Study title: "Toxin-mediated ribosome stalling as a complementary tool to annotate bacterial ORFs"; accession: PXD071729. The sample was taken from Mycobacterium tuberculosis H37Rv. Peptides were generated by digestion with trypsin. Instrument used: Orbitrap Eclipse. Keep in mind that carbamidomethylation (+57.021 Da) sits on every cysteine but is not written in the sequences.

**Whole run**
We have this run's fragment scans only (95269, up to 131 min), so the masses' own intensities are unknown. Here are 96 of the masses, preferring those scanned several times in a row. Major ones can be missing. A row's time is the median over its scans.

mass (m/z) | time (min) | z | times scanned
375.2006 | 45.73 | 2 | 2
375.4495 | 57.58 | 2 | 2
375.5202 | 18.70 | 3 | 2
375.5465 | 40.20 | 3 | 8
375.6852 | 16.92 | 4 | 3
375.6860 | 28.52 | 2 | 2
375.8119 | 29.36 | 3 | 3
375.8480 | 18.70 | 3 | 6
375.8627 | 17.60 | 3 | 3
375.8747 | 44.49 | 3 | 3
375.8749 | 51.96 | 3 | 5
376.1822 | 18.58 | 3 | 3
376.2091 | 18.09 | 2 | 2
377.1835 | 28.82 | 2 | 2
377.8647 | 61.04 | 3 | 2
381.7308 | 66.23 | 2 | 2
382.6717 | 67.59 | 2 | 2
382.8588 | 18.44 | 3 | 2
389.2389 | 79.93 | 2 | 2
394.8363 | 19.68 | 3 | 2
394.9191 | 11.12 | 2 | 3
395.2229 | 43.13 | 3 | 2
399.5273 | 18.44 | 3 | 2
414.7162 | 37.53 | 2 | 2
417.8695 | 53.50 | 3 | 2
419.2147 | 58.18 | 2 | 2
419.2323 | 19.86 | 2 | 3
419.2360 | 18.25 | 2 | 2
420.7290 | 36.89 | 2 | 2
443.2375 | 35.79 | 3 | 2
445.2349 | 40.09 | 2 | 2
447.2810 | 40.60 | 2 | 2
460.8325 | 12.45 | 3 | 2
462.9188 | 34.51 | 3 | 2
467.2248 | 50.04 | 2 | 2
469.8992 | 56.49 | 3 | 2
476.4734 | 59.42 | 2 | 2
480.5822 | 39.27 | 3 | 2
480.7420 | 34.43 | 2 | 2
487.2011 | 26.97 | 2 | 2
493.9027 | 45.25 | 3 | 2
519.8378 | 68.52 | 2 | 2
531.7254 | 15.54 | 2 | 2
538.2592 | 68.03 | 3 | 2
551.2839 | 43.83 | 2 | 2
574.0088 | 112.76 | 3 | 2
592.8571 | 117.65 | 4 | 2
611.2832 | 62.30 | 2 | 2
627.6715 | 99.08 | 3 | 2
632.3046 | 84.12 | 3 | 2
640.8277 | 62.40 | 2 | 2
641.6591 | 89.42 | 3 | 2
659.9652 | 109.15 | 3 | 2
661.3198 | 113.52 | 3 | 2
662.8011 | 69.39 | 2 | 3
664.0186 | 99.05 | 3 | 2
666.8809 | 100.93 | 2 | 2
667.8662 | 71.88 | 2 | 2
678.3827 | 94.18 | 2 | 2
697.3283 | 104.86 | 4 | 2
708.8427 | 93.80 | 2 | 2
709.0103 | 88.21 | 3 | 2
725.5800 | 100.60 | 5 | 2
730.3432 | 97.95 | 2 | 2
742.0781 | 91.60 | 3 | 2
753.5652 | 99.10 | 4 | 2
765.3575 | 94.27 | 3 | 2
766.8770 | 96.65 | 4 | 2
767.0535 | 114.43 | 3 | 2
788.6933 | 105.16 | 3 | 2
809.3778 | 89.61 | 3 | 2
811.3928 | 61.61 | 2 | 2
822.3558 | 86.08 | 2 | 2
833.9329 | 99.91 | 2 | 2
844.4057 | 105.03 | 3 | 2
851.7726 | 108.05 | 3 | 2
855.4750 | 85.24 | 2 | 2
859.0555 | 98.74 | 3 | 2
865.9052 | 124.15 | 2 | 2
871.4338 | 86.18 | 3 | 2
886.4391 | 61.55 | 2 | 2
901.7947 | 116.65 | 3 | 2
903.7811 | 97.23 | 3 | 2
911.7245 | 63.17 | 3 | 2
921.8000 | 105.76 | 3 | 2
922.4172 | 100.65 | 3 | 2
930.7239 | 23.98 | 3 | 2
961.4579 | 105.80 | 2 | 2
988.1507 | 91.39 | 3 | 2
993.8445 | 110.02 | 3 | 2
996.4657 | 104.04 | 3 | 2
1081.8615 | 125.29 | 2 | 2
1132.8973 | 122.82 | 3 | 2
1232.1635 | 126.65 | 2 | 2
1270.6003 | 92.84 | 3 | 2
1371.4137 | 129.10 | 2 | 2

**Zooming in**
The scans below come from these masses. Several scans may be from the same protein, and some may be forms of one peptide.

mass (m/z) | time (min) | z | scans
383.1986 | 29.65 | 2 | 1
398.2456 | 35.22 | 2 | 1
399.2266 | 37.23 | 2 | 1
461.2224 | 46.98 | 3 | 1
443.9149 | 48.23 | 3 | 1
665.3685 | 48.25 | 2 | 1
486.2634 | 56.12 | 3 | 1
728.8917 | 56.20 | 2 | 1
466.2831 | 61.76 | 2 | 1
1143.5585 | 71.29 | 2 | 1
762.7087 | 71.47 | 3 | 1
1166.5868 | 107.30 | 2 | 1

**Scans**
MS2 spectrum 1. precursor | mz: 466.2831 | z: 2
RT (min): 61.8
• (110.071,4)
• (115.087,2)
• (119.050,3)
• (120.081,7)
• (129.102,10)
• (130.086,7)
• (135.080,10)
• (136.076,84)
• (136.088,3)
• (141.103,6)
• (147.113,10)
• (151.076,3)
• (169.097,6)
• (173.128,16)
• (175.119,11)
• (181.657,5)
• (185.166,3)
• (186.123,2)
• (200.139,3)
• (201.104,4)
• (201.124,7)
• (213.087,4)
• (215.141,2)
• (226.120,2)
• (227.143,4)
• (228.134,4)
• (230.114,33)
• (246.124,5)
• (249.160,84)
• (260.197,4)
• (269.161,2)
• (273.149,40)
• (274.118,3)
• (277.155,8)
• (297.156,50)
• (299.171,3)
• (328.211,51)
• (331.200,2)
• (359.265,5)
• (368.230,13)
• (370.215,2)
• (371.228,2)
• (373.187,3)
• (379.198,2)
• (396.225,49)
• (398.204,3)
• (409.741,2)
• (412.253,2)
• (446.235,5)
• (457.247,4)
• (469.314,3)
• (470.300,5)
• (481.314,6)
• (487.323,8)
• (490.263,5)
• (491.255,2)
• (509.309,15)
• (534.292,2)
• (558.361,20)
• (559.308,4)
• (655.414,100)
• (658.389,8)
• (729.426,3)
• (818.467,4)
Fragment annotation: [(147.113, "y1"), (260.197, "y2"), (359.265, "y3"), (487.323, "y4"), (558.361, "y5"), (655.414, "y6"), (328.211, "y6²⁺"), (409.741, "y7²⁺"), (277.155, "b2"), (129.102, "y1-H2O"), (130.086, "y1-NH3"), (469.314, "y4-H2O"), (470.300, "y4-NH3"), (249.160, "a2"), (141.103, "internal PA-CO"), (169.097, "internal PA"), (200.139, "internal QV-CO"), (228.134, "internal QV"), (297.156, "internal PAQ"), (299.171, "internal AQV"), (396.225, "internal PAQV"), (412.253, "internal AQVI"), (509.309, "internal PAQVI"), (136.076, "imm(Y)")]
Best hit: LYPAQVIK
Posterior probability: 99%

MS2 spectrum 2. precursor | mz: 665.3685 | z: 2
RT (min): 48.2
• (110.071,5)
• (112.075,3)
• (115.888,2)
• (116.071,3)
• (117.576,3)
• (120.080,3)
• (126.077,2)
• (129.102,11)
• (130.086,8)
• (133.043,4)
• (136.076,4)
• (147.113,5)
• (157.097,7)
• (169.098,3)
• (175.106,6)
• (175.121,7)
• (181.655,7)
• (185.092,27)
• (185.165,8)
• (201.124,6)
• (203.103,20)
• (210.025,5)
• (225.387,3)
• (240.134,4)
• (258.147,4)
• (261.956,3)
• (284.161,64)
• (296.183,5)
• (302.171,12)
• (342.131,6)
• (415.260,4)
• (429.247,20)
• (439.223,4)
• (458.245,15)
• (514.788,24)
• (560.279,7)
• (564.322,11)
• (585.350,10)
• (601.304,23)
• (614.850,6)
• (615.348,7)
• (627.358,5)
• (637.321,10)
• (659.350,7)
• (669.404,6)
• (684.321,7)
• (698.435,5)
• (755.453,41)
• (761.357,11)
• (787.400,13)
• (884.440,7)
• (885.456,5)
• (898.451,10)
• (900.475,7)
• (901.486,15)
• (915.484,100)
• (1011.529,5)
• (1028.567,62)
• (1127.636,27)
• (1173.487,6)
Fragment annotation: [(147.113, "y1"), (429.247, "y4"), (585.350, "y5"), (698.435, "y6"), (755.453, "y7"), (915.484, "y8"), (458.245, "y8²⁺"), (1028.567, "y9"), (514.788, "y9²⁺"), (1127.636, "y10"), (564.322, "y10²⁺"), (614.850, "y11²⁺"), (203.103, "b2"), (302.171, "b3"), (415.260, "b4"), (901.486, "b8"), (129.102, "y1-H2O"), (130.086, "y1-NH3"), (258.147, "y2-NH3"), (898.451, "y8-NH3"), (185.092, "b2-H2O"), (284.161, "b3-H2O"), (175.106, "a2"), (201.124, "internal TV"), (133.043, "imm(C(cam))"), (615.348, "y11²⁺+i")]
Best hit: TTVICGLRPGQK
Posterior probability: 99%

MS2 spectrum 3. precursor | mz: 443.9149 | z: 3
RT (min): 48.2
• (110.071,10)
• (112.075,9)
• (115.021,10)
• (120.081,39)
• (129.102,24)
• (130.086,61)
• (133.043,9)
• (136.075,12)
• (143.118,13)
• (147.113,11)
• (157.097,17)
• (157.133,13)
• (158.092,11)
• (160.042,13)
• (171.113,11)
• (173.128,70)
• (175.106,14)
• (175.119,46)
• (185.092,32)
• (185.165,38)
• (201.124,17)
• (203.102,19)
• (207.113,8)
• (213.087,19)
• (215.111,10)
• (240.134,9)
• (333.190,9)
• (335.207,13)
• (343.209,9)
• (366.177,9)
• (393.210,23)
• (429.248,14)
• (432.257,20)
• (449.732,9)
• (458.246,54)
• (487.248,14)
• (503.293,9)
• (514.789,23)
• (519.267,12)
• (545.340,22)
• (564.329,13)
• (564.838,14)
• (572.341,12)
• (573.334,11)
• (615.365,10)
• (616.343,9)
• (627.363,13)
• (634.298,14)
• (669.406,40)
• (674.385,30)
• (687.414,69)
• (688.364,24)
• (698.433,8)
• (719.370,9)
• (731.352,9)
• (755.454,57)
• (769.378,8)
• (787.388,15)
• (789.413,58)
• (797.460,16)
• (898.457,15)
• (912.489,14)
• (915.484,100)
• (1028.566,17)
The same neutral mass as scan 2, at another charge and at about the same time. The peaks in common include that scan's y4, y6, y7, y8, y8²⁺, y9, y9²⁺ and y10²⁺.
Fragment annotation: [(147.113, "y1"), (429.248, "y4"), (698.433, "y6"), (755.454, "y7"), (915.484, "y8"), (458.246, "y8²⁺"), (1028.566, "y9"), (514.789, "y9²⁺"), (564.329, "y10²⁺"), (203.102, "b2"), (129.102, "y1-H2O"), (130.086, "y1-NH3"), (898.457, "y8-NH3"), (449.732, "y8-NH3²⁺"), (185.092, "b2-H2O"), (175.106, "a2"), (487.248, "internal CGLR"), (133.043, "imm(C(cam))")]
Best hit: TTVICGLRPGQK
Posterior probability: 99%

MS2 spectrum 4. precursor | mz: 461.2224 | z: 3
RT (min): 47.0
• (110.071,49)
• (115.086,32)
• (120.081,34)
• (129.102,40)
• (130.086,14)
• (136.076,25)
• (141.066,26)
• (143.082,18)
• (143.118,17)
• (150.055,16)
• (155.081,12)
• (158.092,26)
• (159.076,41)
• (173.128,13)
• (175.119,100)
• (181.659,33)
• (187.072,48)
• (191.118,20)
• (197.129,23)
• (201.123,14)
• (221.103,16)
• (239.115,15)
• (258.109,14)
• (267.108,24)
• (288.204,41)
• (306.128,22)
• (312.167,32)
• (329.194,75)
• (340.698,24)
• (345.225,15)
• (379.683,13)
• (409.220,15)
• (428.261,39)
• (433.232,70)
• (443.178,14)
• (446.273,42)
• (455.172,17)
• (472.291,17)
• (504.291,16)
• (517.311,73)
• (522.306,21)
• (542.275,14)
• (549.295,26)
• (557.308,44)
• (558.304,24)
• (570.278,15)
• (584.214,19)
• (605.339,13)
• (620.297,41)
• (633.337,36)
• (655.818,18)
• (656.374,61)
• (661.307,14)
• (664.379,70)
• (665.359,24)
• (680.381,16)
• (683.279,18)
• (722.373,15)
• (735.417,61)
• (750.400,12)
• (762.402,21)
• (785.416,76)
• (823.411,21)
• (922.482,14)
Fragment annotation: [(175.119, "y1"), (329.194, "y3"), (428.261, "y4"), (557.308, "y5"), (656.374, "y6"), (785.416, "y7"), (922.482, "y8"), (620.297, "y11²⁺"), (655.818, "y12²⁺"), (143.082, "b2"), (158.092, "y1-NH3"), (312.167, "y3-NH3"), (115.086, "a2"), (455.172, "internal GMEH"), (110.071, "imm(H)")]
Best hit: AAGMEHEVEVPGR
Posterior probability: 99%

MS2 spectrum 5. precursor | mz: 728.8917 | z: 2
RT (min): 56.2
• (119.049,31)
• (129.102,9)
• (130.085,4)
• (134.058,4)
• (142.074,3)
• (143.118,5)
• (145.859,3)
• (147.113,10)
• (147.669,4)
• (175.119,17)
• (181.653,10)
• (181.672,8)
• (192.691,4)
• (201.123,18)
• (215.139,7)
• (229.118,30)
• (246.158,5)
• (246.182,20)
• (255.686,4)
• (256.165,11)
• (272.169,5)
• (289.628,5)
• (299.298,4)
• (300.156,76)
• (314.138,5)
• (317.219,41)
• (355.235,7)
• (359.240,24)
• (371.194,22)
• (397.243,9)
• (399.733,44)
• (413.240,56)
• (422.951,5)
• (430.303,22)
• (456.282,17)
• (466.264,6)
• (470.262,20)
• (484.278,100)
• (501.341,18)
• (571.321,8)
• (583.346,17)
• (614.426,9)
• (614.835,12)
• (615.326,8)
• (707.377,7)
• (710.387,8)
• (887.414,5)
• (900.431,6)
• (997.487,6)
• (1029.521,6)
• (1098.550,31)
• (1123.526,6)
Fragment annotation: [(175.119, "y1"), (246.158, "y2"), (359.240, "y3"), (571.321, "y5"), (399.733, "y7²⁺"), (614.835, "y11²⁺"), (229.118, "b2"), (1098.550, "b10"), (201.123, "a2"), (300.156, "internal DLA")]
Best hit: VEITTDARPDLAR
Posterior probability: 99%

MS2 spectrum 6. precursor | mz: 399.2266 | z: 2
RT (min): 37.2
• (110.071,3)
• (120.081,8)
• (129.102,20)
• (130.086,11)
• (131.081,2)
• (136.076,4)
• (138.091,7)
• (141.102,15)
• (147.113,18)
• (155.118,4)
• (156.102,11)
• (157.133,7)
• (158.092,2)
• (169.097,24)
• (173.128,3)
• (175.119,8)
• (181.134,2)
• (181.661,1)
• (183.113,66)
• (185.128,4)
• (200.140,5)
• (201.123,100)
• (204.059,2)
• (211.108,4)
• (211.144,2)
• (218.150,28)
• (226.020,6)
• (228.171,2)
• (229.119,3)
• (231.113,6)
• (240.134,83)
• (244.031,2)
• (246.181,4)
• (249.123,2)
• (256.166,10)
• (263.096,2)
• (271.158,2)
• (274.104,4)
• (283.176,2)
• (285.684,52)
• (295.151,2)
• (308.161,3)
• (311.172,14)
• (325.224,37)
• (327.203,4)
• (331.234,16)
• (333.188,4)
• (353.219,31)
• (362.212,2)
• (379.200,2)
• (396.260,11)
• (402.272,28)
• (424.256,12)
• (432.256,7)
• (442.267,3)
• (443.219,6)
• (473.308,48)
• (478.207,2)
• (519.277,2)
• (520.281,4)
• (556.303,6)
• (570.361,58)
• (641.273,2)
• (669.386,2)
Fragment annotation: [(175.119, "y1"), (443.219, "y3"), (556.303, "y4"), (669.386, "y5"), (158.092, "y1-NH3"), (295.151, "y2-NH3"), (110.071, "imm(H)")]
Best hit: GALLMHR
Posterior probability: 90%
Probable second peptide in the scan: EVPAAIAK/2 at m/z 399.74, with y1 147.113, y2 218.150, b2 229.119, y3 331.234, y4 402.272, y5 473.308, y6 570.361

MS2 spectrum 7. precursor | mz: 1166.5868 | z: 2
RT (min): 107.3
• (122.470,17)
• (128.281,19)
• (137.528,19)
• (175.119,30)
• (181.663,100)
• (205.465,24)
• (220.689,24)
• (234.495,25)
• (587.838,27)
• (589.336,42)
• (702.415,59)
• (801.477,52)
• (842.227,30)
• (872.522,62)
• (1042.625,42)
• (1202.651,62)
Fragment annotation: [(175.119, "y1"), (589.336, "y5"), (702.415, "y6"), (801.477, "y7"), (872.522, "y8"), (1042.625, "y10"), (1202.651, "y11")]
Best hit: IVTGDGSLEEECGLAVLIETAR
Posterior probability: 90%

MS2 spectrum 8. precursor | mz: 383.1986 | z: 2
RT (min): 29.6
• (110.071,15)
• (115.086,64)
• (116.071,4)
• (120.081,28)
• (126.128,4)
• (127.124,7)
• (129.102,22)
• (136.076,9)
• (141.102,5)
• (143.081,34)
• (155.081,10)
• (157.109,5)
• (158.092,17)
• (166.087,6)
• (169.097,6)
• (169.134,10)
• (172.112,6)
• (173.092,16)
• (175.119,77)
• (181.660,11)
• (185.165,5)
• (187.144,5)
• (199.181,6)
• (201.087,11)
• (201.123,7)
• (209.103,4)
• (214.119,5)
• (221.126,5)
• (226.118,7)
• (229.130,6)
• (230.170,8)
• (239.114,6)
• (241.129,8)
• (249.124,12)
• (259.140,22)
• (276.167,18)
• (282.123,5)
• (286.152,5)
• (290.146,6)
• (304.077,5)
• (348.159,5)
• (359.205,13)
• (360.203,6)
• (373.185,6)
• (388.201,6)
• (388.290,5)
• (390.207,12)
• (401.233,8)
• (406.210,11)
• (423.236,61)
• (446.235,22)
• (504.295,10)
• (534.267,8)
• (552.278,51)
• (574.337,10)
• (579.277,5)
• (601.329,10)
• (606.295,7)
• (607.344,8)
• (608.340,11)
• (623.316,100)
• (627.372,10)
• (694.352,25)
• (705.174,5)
Fragment annotation: [(175.119, "y1"), (276.167, "y2"), (423.236, "y3"), (552.278, "y4"), (623.316, "y5"), (694.352, "y6"), (143.081, "b2"), (214.119, "b3"), (157.109, "y1-H2O"), (158.092, "y1-NH3"), (259.140, "y2-NH3"), (406.210, "y3-NH3"), (534.267, "y4-H2O"), (606.295, "y5-NH3"), (115.086, "a2"), (173.092, "internal AE-CO"), (201.087, "internal AE"), (221.126, "internal FT-CO"), (249.124, "internal FT"), (120.081, "imm(F)")]
Best hit: AAAEFTR
Posterior probability: 99%

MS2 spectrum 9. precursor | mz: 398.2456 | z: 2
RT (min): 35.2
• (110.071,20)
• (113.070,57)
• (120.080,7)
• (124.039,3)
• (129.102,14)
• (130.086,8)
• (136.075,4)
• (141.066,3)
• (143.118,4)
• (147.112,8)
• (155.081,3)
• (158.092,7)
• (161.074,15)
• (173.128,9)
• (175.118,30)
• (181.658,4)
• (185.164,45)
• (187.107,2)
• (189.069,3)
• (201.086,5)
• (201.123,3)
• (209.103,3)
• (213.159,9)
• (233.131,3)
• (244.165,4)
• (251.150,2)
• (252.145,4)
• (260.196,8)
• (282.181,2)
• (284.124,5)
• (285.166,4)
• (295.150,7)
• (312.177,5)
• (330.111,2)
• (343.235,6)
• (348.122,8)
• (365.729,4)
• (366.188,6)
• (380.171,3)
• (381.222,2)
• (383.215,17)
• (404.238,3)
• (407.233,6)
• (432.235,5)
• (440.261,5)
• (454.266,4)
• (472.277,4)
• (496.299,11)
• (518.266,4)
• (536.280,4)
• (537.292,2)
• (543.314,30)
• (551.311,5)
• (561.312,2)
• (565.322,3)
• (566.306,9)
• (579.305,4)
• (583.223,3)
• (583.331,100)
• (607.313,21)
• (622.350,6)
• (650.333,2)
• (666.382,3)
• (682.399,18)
Fragment annotation: [(175.118, "y1"), (312.177, "y2"), (383.215, "y3"), (496.299, "y4"), (583.331, "y5"), (682.399, "y6"), (213.159, "b2"), (158.092, "y1-NH3"), (295.150, "y2-NH3"), (366.188, "y3-NH3"), (565.322, "y5-H2O"), (566.306, "y5-NH3"), (282.181, "b3-H2O"), (185.164, "a2"), (173.128, "internal SL-CO"), (187.107, "internal VS"), (201.123, "internal SL"), (209.103, "internal AH"), (110.071, "imm(H)")]
Best hit: LVSLAHR
Posterior probability: 99%

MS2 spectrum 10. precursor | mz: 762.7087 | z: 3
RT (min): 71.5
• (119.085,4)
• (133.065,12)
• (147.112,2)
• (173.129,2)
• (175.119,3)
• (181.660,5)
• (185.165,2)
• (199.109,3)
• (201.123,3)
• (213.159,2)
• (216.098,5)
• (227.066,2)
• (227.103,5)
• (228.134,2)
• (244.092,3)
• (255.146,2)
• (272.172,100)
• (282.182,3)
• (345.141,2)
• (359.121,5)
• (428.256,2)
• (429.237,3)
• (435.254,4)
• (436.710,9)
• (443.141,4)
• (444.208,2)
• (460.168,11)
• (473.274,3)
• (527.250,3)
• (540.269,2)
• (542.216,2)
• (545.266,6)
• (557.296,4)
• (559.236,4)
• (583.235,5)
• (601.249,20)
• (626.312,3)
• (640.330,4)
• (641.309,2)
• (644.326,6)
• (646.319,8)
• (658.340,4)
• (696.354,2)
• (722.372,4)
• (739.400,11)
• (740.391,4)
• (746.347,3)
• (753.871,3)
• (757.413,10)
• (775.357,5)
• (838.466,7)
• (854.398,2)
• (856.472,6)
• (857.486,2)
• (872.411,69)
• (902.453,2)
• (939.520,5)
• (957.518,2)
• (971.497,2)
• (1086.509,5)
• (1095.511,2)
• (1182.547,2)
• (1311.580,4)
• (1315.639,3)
Fragment annotation: [(175.119, "y1"), (272.172, "y2"), (545.266, "y5"), (646.319, "y6"), (775.357, "y7"), (872.411, "y8"), (436.710, "y8²⁺"), (971.497, "y9"), (1086.509, "y10"), (201.123, "b2"), (428.256, "b4"), (644.326, "b6"), (757.413, "b7"), (856.472, "b8"), (957.518, "b9"), (1315.639, "b12"), (255.146, "y2-NH3"), (527.250, "y5-H2O"), (854.398, "y8-H2O"), (1311.580, "y12-H2O"), (282.182, "b3-H2O"), (626.312, "b6-H2O"), (739.400, "b7-H2O"), (740.391, "b7-NH3"), (838.466, "b8-H2O"), (939.520, "b9-H2O"), (173.129, "a2"), (185.165, "internal LV-CO"), (199.109, "internal PE-CO"), (213.159, "internal LV"), (216.098, "internal QS"), (227.103, "internal PE"), (228.134, "internal VQ"), (244.092, "internal NE"), (345.141, "internal QSE"), (359.121, "internal NED"), (429.237, "internal SELV"), (444.208, "internal VQSE"), (460.168, "internal TNED"), (601.249, "internal PETSAD")]
Best hit: VTVQSELVTNEDVPETSADPR
Posterior probability: 98%

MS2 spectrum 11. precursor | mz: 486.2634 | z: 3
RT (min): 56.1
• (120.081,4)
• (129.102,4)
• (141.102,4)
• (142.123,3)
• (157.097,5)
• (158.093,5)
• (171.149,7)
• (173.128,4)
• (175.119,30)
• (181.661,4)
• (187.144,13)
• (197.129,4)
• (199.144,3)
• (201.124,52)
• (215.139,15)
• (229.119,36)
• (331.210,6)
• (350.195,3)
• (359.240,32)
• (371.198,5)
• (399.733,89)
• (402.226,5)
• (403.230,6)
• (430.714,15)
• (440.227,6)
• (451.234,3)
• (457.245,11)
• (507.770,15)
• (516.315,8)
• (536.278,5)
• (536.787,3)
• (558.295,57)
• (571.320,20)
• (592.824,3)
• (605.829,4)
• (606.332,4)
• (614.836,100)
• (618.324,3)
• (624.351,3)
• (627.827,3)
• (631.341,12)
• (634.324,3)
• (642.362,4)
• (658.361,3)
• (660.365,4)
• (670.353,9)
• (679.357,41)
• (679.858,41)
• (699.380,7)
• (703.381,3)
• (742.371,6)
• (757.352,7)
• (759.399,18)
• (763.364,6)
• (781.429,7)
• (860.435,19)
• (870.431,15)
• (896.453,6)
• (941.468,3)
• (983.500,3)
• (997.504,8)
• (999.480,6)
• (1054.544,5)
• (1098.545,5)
Same neutral mass as scan 5, at another charge and at about the same time. Shared peaks include that scan's b2, b10, y1, y3, y5, y7²⁺ and y11²⁺.
Fragment annotation: [(175.119, "y1"), (359.240, "y3"), (571.320, "y5"), (399.733, "y7²⁺"), (457.245, "y8²⁺"), (507.770, "y9²⁺"), (558.295, "y10²⁺"), (614.836, "y11²⁺"), (679.357, "y12²⁺"), (229.119, "b2"), (1098.545, "b10"), (158.093, "y1-NH3"), (781.429, "y7-NH3"), (896.453, "y8-NH3"), (997.504, "y9-NH3"), (605.829, "y11-H2O²⁺"), (670.353, "y12-H2O²⁺"), (201.124, "a2"), (187.144, "internal IT-CO"), (197.129, "internal IT-H2O"), (215.139, "internal IT"), (440.227, "internal DARP"), (606.332, "y11-H2O²⁺+i"), (679.858, "y12²⁺+i")]
Best hit: VEITTDARPDLAR
Posterior probability: 99%

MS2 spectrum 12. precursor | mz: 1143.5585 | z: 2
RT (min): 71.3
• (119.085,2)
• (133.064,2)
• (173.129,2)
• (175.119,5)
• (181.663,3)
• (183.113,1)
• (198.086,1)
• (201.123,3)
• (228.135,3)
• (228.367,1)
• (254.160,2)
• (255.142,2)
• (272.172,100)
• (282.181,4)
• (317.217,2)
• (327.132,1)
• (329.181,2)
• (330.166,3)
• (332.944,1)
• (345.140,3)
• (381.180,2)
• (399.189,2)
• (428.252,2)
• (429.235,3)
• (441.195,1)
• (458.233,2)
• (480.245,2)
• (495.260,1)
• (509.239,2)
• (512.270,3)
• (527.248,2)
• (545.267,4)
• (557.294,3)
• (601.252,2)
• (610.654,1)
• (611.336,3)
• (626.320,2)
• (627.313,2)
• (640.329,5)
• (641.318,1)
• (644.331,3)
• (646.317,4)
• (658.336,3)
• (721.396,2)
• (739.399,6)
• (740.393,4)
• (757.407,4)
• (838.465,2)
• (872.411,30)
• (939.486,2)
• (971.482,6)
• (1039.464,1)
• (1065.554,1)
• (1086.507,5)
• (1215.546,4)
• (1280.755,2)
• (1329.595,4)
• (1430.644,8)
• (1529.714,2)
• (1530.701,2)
The same neutral mass as scan 10, in a different charge state and at about the same time. The peaks in common include that scan's b7, y1, y2, y5, y6, y8, y9 and y10.
Fragment annotation: [(175.119, "y1"), (272.172, "y2"), (458.233, "y4"), (545.267, "y5"), (646.317, "y6"), (872.411, "y8"), (971.482, "y9"), (1086.507, "y10"), (1215.546, "y11"), (1329.595, "y12"), (1430.644, "y13"), (1529.714, "y14"), (201.123, "b2"), (428.252, "b4"), (644.331, "b6"), (757.407, "b7"), (254.160, "y2-H2O"), (255.142, "y2-NH3"), (183.113, "b2-H2O"), (282.181, "b3-H2O"), (626.320, "b6-H2O"), (739.399, "b7-H2O"), (740.393, "b7-NH3"), (838.465, "b8-H2O"), (173.129, "a2"), (228.135, "internal VQ"), (327.132, "internal QSE-H2O"), (329.181, "internal TVQ"), (330.166, "internal SEL"), (345.140, "internal QSE"), (429.235, "internal SELV"), (441.195, "internal EDVP")]
Best hit: VTVQSELVTNEDVPETSADPR
Posterior probability: 99%

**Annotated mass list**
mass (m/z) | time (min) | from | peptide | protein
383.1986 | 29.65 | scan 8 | AAAEFTR | cysE
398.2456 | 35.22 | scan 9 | LVSLAHR | Rv3401
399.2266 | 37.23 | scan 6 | GALLMHR | Rv3401
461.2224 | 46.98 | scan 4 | AAGMEHEVEVPGR | Rv3401
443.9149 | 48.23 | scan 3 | TTVICGLRPGQK | Rv3401
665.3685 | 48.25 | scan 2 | TTVICGLRPGQK | Rv3401
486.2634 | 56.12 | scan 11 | VEITTDARPDLAR | Rv3401
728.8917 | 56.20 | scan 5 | VEITTDARPDLAR | Rv3401
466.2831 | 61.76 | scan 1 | LYPAQVIK | Rv3401
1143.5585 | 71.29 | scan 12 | VTVQSELVTNEDVPETSADPR | Rv3401
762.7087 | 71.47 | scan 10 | VTVQSELVTNEDVPETSADPR | Rv3401
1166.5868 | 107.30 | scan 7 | IVTGDGSLEEECGLAVLIETAR | Rv3401

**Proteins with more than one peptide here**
- Scans 1, 2, 3, 4, 5, 6, 7, 9, 10, 11 and 12: 8 peptides of Uncharacterized glycosyl hydrolase Rv3401 (Rv3401, P9WN13). These scans cover residues 142-148, 166-186, 206-212, 221-258, 443-464 and 583-590 of its 786 residues.